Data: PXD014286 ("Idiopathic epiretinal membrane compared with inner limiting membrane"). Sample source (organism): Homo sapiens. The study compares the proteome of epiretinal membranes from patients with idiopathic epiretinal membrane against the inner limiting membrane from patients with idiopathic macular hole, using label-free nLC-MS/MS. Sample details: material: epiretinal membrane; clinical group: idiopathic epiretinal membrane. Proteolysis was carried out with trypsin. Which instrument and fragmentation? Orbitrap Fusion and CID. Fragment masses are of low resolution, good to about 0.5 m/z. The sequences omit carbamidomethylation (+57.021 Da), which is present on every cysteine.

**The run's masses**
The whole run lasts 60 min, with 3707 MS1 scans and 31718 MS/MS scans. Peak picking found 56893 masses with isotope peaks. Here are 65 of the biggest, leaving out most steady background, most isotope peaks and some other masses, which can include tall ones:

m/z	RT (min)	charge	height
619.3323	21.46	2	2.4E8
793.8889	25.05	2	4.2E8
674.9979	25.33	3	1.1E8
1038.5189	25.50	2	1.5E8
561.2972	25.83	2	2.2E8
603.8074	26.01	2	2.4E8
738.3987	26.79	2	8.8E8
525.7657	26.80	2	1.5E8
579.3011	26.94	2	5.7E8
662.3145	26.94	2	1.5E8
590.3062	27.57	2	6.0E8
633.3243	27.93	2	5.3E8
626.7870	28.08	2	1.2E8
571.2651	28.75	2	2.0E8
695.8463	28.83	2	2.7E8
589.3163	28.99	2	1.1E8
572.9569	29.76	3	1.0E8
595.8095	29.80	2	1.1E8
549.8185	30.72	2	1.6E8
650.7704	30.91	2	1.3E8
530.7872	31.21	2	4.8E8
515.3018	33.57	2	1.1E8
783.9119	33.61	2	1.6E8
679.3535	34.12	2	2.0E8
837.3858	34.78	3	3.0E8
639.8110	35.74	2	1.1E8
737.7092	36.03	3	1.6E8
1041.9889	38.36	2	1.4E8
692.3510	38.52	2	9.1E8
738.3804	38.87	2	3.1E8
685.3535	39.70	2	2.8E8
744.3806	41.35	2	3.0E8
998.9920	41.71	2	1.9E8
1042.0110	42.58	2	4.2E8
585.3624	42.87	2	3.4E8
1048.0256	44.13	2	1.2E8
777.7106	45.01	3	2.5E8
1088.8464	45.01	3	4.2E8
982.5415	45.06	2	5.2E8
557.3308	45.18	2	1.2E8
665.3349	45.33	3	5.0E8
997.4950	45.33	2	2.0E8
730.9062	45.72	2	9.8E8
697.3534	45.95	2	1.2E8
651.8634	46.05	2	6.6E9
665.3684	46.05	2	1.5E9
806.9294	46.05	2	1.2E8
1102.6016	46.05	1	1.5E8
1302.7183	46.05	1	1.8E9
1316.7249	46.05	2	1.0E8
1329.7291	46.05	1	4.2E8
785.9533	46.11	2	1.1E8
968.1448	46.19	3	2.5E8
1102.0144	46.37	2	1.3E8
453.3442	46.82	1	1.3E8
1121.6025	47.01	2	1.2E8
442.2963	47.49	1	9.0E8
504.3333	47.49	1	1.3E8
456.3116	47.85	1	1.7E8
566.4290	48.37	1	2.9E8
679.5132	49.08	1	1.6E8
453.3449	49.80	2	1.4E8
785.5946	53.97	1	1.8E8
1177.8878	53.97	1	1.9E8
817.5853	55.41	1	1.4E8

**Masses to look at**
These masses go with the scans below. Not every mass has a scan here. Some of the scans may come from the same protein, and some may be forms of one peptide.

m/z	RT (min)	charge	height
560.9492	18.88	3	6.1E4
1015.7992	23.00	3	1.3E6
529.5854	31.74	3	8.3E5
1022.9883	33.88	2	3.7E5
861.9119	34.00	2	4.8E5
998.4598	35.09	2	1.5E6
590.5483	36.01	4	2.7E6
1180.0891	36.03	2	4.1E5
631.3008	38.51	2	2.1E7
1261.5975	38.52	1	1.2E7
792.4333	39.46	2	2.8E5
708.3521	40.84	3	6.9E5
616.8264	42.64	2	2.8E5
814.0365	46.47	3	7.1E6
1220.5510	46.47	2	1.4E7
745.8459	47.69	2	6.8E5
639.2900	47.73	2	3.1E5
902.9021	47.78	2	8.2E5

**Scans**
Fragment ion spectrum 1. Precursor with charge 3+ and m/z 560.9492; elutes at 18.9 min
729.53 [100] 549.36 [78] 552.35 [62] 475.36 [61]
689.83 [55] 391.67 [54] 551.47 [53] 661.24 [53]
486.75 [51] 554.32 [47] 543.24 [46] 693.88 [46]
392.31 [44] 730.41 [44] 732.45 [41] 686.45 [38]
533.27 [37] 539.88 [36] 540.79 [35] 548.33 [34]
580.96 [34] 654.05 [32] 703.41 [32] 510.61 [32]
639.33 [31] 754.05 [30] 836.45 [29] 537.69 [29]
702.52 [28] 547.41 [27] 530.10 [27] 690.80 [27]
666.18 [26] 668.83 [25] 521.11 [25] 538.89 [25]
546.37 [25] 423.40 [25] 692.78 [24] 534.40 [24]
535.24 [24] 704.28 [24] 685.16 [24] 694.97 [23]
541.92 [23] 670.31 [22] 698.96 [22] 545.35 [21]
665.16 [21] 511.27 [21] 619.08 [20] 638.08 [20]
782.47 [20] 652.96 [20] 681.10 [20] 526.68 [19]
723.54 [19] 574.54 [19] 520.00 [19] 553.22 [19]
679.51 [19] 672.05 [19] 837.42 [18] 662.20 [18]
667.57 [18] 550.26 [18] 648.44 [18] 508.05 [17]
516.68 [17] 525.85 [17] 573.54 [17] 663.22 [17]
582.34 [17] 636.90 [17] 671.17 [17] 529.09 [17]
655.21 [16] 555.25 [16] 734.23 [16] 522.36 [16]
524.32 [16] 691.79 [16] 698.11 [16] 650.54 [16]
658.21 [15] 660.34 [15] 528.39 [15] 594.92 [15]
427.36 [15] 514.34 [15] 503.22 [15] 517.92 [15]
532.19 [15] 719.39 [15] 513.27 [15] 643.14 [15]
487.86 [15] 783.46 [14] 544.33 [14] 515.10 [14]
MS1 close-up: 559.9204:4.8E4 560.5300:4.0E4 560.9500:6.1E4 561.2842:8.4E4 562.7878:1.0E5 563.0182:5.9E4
Proposed peptides: {"VHAENGDIIAQEQTR": "very high"}
Peak labels: y4 533.27, y5 661.24, y6 732.45, y7(2+) 423.40, b8 836.45, b9(2+) 475.36, b12(2+) 639.33, b13(2+) 703.41, b14(2+) 754.05, y5 iso1 662.20, b8 iso1 837.42

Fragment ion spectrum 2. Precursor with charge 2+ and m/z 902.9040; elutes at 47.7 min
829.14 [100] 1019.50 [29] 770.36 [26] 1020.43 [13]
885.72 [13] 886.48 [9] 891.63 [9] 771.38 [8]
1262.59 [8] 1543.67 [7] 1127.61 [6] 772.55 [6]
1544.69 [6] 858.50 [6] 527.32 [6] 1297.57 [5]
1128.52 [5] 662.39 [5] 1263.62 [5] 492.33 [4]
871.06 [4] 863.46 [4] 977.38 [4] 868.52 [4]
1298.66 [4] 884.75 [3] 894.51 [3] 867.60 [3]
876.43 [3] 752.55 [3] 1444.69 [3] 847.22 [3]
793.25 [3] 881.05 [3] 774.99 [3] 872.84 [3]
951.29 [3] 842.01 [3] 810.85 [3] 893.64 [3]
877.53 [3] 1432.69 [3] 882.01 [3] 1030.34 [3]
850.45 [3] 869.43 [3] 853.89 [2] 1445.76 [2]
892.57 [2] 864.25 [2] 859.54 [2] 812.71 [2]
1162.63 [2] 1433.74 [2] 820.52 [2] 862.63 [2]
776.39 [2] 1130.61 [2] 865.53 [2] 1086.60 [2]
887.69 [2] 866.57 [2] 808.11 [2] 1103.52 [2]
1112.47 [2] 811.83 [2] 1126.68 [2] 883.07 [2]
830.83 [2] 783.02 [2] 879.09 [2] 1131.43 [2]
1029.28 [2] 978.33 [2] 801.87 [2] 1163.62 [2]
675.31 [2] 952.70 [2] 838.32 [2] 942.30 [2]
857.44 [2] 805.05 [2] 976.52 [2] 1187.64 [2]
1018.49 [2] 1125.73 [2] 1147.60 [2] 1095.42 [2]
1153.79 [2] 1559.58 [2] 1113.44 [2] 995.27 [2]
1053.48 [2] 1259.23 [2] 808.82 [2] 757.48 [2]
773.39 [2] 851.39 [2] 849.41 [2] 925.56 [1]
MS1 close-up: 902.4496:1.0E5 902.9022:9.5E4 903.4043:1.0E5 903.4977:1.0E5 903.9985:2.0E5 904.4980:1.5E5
Proposed peptides: none found

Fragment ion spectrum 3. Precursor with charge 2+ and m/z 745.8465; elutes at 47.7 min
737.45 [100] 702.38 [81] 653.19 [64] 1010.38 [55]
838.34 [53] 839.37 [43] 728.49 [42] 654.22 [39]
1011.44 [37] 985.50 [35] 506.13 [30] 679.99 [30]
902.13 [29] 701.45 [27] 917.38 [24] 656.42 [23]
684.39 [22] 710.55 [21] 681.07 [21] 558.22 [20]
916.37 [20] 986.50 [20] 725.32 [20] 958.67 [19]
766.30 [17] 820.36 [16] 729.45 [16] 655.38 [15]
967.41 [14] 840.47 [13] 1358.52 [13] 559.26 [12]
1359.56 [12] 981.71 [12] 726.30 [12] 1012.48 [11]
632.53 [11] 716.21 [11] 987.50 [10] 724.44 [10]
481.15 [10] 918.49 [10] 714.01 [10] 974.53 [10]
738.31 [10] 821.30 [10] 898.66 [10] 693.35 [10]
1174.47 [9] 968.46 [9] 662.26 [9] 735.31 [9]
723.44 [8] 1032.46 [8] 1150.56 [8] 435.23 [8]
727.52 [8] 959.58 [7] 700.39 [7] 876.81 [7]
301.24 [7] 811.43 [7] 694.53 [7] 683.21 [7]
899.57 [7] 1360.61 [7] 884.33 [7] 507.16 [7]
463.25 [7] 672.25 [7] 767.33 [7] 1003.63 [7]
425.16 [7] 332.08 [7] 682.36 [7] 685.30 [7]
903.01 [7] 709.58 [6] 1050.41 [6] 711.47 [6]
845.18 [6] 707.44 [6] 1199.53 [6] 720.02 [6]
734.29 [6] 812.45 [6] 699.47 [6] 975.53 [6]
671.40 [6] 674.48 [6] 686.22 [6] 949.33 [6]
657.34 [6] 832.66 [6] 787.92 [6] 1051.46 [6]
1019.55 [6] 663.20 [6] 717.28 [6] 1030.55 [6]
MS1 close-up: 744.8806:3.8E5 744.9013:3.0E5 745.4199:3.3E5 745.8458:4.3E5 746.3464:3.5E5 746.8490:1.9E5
Proposed peptides: {"FTTMPFLFCNVN": "high"}
Peak labels: y4 506.13, y5 653.19, y6 766.30, y8 1010.38, b4 481.15, b6 725.32, b7 838.34, b8 985.50, b11 1358.52, b3-18 332.08, b4-18 463.25, b7-18 820.36, b8-18 967.41, y4 iso1 507.16, b6 iso1 726.30, y6 iso1 767.33, b7-18 iso1 821.30, b8-18 iso1 968.46, b8 iso1 986.50, y8 iso1 1011.44, b11 iso1 1359.56

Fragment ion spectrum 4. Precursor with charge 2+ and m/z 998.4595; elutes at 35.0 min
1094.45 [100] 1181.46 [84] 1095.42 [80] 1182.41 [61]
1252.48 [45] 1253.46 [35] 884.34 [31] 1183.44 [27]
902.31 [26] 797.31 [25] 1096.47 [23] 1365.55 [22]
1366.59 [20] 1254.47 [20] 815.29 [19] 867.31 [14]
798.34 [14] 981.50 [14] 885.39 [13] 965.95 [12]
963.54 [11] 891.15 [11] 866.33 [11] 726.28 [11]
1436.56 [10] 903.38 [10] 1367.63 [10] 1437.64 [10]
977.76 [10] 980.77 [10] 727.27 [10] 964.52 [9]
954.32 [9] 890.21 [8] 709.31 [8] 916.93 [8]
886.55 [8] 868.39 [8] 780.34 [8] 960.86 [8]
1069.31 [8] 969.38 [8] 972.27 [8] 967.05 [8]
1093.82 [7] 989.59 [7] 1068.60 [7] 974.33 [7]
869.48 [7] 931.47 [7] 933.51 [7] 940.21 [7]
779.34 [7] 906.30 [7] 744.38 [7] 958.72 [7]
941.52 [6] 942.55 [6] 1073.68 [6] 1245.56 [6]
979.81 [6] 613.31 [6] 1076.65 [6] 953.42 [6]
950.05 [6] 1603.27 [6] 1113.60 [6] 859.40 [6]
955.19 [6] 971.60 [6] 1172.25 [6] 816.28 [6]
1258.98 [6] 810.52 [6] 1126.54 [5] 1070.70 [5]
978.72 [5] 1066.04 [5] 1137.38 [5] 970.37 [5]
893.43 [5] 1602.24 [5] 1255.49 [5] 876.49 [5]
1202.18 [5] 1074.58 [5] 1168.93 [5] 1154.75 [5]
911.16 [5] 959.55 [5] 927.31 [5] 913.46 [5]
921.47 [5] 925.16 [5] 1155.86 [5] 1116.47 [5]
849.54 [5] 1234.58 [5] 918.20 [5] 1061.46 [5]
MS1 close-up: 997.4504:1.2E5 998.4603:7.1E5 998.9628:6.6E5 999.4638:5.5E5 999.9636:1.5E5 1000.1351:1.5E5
Proposed peptides: {"SEGTGQALASPGSCLEEFR": "high"}
Peak labels: y9 1094.45, y10 1181.46, y11 1252.48, y12 1365.55, y13 1436.56, b8 744.38, b9 815.29, b10 902.31, b8-18 726.28, b9-18 797.31, b10-18 884.34, b9-18 iso1 798.34, b9 iso1 816.28, b10-18 iso1 885.39, b10 iso1 903.38, y9 iso1 1095.42, y10 iso1 1182.41, y11 iso1 1253.46, y12 iso1 1366.59, y13 iso1 1437.64

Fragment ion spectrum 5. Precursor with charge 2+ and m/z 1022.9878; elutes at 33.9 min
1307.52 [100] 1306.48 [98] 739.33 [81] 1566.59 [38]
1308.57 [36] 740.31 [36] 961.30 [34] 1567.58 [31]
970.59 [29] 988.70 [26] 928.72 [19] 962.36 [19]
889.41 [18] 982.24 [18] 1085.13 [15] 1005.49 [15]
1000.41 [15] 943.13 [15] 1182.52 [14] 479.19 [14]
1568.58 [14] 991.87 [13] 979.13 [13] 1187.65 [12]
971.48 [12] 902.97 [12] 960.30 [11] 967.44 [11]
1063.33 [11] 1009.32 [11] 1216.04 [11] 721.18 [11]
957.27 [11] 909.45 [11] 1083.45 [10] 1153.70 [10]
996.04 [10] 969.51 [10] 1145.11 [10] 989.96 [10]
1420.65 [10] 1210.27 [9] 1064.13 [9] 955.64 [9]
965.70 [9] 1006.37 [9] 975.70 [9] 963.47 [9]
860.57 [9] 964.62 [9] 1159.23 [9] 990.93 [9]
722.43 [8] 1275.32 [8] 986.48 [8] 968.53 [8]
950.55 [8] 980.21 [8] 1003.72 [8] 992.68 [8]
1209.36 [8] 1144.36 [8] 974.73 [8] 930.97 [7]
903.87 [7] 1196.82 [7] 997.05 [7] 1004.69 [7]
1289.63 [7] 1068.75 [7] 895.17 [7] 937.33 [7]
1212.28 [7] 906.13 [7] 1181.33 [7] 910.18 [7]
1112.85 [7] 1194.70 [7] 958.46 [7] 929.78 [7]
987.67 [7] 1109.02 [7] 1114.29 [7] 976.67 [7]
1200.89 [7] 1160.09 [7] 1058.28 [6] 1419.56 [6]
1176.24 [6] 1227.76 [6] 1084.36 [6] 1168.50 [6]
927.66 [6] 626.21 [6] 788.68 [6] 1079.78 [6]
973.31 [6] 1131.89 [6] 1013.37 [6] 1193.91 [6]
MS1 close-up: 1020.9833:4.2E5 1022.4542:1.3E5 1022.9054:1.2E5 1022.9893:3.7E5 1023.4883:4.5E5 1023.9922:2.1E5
Proposed peptides: {"HSQTTAIPSCPEGTVPLYS": "high"}
Peak labels: y4 479.19, y9 962.36, y11 1209.36, y12 1306.48, y13 1419.56, b6 626.21, b7 739.33, b10 1083.45, b15 1566.59, b7-18 721.18, b7 iso1 740.31, y9 iso1 963.47, b10 iso1 1084.36, y12 iso1 1307.52, b15 iso1 1567.58

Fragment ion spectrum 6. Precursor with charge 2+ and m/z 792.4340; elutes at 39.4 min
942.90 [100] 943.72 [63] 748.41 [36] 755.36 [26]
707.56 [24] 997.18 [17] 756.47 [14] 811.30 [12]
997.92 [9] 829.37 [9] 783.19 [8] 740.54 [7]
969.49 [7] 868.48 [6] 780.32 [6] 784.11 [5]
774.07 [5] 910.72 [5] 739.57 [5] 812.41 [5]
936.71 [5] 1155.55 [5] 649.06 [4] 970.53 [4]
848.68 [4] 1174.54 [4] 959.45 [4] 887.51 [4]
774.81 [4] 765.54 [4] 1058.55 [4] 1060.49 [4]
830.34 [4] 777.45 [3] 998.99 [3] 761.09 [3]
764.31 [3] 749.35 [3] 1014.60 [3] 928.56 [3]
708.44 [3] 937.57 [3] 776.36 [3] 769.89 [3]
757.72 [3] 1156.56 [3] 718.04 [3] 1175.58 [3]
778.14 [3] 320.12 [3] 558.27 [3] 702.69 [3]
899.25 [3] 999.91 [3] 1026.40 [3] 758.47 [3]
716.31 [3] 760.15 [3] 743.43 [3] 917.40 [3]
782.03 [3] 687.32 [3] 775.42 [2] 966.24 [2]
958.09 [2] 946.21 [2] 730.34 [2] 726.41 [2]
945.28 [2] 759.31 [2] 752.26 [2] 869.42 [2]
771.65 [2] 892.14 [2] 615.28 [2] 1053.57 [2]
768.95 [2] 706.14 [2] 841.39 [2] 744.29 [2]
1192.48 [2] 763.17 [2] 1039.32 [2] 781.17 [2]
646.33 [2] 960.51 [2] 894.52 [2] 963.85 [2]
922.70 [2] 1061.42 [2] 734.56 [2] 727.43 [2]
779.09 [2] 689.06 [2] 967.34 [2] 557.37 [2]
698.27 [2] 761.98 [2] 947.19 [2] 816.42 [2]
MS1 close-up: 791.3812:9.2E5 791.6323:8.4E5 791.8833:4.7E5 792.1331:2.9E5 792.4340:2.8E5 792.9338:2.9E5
Proposed peptides: {"VTEVWTLPQVAGQR": "high"}
Peak labels: y7 755.36, y8 868.48, y9 969.49, y10 1155.55, b5 615.28, b6 716.31, b7 829.37, b6-18 698.27, b7-18 811.30, p-18(2+) 783.19, y7 iso1 756.47, b7-18 iso1 812.41, b7 iso1 830.34, y8 iso1 869.42, y9 iso1 970.53, y10 iso1 1156.56

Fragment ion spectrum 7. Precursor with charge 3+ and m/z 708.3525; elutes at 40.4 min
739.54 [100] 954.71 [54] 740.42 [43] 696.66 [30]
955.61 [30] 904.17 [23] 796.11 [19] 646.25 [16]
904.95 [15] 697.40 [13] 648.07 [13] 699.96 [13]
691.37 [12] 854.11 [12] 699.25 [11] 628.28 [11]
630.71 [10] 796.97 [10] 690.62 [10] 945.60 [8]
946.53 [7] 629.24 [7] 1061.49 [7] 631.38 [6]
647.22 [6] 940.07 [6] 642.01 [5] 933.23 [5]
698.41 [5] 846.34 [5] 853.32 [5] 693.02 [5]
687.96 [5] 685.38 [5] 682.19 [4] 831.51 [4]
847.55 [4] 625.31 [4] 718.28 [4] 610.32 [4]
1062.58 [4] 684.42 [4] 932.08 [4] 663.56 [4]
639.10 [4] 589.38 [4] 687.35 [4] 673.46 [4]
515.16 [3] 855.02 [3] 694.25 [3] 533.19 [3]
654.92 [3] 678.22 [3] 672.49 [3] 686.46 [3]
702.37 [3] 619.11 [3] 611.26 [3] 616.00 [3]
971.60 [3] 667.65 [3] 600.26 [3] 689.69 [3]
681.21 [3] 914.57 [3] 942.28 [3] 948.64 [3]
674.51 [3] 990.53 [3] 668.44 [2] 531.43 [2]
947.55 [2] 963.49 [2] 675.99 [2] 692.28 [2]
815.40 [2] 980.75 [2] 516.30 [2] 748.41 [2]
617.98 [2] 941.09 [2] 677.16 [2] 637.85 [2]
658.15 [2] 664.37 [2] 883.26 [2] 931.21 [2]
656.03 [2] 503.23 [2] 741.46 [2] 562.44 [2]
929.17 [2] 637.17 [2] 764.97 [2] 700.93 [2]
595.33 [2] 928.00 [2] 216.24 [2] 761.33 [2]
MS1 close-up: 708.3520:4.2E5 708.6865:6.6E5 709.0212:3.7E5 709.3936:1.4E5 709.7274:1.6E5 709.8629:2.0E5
Proposed peptides: {"SQTTDIPPCPHGWISLWK": "very high"}
Peak labels: y11(2+) 690.62, y15(2+) 904.17, y16(2+) 954.71, b2 216.24, y16-18(2+) 945.60, b6-18 or y5-18 628.28, y12(2+) or b13(2+) 739.54, y13(2+) or b14(2+) 796.11

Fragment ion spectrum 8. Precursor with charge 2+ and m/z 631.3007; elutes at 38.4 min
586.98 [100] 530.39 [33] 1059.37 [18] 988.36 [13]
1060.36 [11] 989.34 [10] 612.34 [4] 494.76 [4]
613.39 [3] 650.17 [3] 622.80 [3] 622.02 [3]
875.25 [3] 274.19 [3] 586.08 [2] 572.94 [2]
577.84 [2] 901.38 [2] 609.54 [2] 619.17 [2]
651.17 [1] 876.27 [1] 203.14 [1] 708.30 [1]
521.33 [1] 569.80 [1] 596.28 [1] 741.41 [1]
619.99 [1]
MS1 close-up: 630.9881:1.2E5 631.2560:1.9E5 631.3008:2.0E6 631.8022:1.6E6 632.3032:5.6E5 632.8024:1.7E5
Proposed peptides: {"CTVCEGPAIAIA": "very high"}
Peak labels: y2 203.14, y3 274.19, y7 612.34, b5 650.17, b8 875.25, b9 988.36, b10 1059.37, b5 iso1 651.17, b8 iso1 876.27, b9 iso1 989.34, b10 iso1 1060.36

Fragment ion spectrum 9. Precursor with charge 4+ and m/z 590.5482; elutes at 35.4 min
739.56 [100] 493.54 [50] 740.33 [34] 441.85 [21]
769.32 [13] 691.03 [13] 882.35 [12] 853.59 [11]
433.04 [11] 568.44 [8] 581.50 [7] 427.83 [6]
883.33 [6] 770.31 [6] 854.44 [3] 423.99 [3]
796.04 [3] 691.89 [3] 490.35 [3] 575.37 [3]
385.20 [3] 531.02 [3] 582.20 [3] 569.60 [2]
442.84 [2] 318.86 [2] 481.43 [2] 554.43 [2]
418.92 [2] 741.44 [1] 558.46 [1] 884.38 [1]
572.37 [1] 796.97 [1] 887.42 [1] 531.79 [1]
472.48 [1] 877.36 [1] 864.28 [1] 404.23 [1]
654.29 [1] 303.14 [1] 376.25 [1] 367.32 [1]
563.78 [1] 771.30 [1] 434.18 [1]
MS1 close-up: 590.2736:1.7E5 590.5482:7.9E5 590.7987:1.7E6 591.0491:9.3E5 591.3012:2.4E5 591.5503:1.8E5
Proposed peptides: {"VHSQTTDIPPCPHGWISLWK": "high"}
Peak labels: y11(2+) 691.03, y12(2+) 739.56, y12(3+) 493.54, y13(2+) 796.04, y14(2+) 853.59, b7 769.32, b7(2+) 385.20, b8 882.35, b8(2+) 441.85, b9(2+) 490.35, b7 iso1 770.31, b8 iso1 883.33

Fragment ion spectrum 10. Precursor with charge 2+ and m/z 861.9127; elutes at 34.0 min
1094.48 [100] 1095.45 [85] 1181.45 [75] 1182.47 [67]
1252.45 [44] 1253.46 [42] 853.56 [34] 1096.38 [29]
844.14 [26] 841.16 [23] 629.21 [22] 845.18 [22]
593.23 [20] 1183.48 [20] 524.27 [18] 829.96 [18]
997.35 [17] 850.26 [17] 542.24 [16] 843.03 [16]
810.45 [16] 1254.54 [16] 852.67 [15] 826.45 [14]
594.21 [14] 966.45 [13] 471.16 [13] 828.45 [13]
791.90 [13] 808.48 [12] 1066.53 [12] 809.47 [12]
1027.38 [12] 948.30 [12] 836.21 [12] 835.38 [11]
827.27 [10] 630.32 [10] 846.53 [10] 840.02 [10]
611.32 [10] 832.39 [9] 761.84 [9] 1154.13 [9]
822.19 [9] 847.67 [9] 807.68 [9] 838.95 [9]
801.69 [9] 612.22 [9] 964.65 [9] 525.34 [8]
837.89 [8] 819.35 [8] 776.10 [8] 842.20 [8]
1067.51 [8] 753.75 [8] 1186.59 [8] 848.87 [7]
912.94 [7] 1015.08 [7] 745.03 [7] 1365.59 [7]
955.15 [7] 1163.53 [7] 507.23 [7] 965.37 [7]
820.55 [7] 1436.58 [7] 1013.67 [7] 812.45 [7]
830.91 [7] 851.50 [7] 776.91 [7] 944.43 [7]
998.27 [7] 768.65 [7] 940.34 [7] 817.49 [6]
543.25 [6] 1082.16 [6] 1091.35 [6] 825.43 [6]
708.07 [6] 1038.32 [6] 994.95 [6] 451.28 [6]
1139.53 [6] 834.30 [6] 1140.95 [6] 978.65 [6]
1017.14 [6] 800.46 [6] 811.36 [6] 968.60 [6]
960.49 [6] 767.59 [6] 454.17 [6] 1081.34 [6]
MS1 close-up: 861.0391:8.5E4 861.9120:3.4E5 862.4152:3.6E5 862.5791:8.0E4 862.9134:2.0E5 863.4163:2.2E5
Against scan 4, this peptide measures about 273.09 Da lighter. Recurring here: that scan's y9, y10, y11, y12 and y13. Moved by the same mass: that scan's b8 to 471.16 (b5 here), b9 to 542.24 (b6 here), b10 to 629.21 (b7 here).
Proposed peptides: {"TGQALASPGSCLEEFR": "very high"}
Peak labels: y3 451.28, y7 940.34, y8 997.35, y9 1094.48, y10 1181.45, y11 1252.45, y12 1365.59, y13 1436.58, b5 471.16, b6 542.24, b7 629.21, y10-18 1163.53, b5-17 454.17, b6-18 524.27, b7-18 611.32, b6-18 iso1 525.34, b6 iso1 543.25, b7 iso1 630.32, y8 iso1 998.27, y9 iso1 1095.45, y10 iso1 1182.47, y11 iso1 1253.46

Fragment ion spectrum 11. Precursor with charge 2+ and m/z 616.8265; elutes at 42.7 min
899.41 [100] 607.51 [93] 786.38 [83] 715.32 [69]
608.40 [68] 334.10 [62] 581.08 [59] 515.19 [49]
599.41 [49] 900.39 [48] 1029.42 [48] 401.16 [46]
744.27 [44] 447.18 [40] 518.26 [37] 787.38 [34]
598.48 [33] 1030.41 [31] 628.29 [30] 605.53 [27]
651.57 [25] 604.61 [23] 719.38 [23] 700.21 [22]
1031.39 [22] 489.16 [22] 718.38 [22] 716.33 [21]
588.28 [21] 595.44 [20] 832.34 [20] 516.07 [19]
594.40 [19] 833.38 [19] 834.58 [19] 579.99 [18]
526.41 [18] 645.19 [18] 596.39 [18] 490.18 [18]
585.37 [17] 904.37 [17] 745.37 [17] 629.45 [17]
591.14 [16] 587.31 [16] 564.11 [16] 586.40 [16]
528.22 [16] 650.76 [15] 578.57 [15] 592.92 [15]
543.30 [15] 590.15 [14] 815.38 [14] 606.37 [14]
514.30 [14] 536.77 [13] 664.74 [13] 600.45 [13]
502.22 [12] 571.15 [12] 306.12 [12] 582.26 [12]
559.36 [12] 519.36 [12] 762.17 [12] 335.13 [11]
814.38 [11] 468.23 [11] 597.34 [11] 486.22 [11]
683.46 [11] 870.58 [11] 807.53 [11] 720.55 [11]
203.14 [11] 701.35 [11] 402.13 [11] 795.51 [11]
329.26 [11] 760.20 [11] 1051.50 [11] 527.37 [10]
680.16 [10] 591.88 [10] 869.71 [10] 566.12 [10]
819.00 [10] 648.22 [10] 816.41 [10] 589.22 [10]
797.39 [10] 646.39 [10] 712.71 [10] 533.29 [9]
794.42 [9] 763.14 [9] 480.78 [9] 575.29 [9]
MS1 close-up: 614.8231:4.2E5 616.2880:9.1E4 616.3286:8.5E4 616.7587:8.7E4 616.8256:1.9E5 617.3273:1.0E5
Proposed peptides: {"FWLASLNPER": "very high"}
Peak labels: y3 401.16, y4 515.19, y5 628.29, y6 715.32, y7 786.38, y8 899.41, b2 334.10, b3 447.18, b4 518.26, b6 718.38, b7 832.34, b7-18 814.38, b7-17 815.38, a2 306.12, p-18(2+) 607.51, y3 iso1 402.13, y4 iso1 516.07, b4 iso1 519.36, y5 iso1 629.45, y6 iso1 716.33, y7 iso1 787.38, y8 iso1 900.39

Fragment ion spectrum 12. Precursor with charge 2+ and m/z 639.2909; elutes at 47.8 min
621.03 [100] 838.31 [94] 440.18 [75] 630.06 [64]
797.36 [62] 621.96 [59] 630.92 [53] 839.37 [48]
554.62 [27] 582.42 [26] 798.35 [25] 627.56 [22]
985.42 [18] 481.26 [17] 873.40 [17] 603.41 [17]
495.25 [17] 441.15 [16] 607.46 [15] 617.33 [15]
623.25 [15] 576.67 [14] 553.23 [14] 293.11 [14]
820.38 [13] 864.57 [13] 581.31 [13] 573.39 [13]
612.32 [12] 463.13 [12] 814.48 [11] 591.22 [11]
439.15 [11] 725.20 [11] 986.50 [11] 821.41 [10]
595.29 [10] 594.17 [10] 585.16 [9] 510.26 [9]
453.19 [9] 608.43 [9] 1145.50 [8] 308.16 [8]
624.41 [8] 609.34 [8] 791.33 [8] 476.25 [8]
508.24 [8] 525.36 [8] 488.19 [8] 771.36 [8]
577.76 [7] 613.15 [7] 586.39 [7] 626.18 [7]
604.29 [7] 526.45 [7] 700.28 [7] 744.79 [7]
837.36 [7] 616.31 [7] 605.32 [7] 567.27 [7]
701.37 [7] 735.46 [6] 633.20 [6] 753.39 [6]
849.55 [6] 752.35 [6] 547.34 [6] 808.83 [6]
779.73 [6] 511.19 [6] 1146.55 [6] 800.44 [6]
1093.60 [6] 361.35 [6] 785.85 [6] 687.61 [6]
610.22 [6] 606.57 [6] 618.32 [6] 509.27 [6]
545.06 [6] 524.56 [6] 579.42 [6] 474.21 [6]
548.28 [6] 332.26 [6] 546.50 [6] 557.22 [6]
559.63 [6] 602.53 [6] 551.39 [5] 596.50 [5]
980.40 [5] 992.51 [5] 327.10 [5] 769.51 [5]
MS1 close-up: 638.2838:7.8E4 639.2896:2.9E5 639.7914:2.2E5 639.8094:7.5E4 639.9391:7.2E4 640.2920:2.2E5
Against scan 3, the neutral mass is about 213.11 Da lighter. The peaks in common include scan 3's b4, b6, b7 and b8. Moved by the same mass: scan 3's b11 to 1145.50 (b9 here), y4 to 293.11 (y2 here), y5 to 440.18 (y3 here), y6 to 553.23 (y4 here), y8 to 797.36 (y6 here).
Proposed peptides: {"FTTMPFLFCN": "very high"}
Peak labels: y2 293.11, y3 440.18, y4 553.23, y5 700.28, y6 797.36, b4 481.26, b6 725.20, b7 838.31, b8 985.42, b9 1145.50, b4-18 463.13, b7-18 820.38, a4 453.19, p-18(2+) 630.06, y3 iso1 441.15, y6 iso1 798.35, b7 iso1 839.37, b8 iso1 986.50, b9 iso1 1146.55

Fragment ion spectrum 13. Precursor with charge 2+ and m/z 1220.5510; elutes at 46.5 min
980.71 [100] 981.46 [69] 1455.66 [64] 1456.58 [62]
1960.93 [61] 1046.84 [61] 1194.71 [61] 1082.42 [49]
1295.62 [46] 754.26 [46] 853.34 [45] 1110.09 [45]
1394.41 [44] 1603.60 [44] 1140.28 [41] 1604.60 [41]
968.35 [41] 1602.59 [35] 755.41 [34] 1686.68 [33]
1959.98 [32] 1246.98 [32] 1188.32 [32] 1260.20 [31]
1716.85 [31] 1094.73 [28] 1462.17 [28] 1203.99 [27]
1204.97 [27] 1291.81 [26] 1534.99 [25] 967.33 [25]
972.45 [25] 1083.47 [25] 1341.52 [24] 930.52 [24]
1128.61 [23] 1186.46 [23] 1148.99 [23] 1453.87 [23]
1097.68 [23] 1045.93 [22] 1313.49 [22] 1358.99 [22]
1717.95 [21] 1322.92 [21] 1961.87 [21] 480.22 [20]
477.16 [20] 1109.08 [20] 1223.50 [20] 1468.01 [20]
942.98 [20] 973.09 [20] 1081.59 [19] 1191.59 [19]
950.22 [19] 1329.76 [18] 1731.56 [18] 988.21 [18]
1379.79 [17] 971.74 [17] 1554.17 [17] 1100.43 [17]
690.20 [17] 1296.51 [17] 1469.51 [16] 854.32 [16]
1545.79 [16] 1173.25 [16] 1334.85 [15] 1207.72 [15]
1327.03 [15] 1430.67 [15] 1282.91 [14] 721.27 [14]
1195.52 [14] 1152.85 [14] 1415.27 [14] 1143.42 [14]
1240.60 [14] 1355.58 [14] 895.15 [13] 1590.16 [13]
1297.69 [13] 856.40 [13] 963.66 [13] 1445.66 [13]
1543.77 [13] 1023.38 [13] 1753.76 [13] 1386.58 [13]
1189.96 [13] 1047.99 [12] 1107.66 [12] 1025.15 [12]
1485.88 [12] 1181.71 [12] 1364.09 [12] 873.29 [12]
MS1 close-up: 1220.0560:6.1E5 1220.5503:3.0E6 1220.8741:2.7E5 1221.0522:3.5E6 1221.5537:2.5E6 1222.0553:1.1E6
Against scan 3, this peptide measures about 949.41 Da heavier. Shifted by that mass: that scan's y4 to 1455.66 (y12 here), y5 to 1602.59 (y13 here), y8 to 1959.98 (y16 here).
Proposed peptides: {"FTTMPFLFCNVNDVCNFASR": "very high"}
Peak labels: y4 480.22, y6 754.26, y7 853.34, y8 968.35, y9 1082.42, y11 1295.62, y12 1455.66, y13 1602.59, y16 1959.98, y16(2+) 980.71, y17(2+) 1045.93, b14 1686.68, b16 1960.93, b8-18 967.33, b11-17 1341.52, y7 iso1 854.32, y9 iso1 1083.47, y11 iso1 1296.51, y12 iso1 1456.58, y13 iso1 1603.60, b16 iso1 1961.87

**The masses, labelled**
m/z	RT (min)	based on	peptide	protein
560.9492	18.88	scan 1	VHAENGDIIAQEQTR	DPYSL3
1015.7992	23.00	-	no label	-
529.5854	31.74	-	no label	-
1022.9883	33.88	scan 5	HSQTTAIPSCPEGTVPLYS	COL4A3
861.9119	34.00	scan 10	TGQALASPGSCLEEFR	COL4A3
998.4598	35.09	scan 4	SEGTGQALASPGSCLEEFR	COL4A3
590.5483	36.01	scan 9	VHSQTTDIPPCPHGWISLWK	COL4A3
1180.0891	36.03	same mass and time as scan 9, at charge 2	VHSQTTDIPPCPHGWISLWK	COL4A3
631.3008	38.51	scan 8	CTVCEGPAIAIA	COL4A3
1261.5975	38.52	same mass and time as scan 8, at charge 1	CTVCEGPAIAIA	COL4A3
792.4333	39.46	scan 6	VTEVWTLPQVAGQR	RBP3
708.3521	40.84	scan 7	SQTTDIPPCPHGWISLWK	COL4A3
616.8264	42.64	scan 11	FWLASLNPER	COL4A3
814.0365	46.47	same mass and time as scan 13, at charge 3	FTTMPFLFCNVNDVCNFASR	COL4A3
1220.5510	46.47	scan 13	FTTMPFLFCNVNDVCNFASR	COL4A3
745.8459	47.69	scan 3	FTTMPFLFCNVN	COL4A3
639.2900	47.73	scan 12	FTTMPFLFCN	COL4A3
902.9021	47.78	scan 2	no label	-

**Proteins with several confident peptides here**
- Scans 3, 4, 5, 7, 8, 9, 10, 11, 12 and 13: 10 peptides of Collagen alpha-3(IV) chain (COL4A3, Q01955). These scans cover residues 1451-1469, 1497-1516, 1548-1579, 1591-1609 and 1631-1640 of its 1670 residues.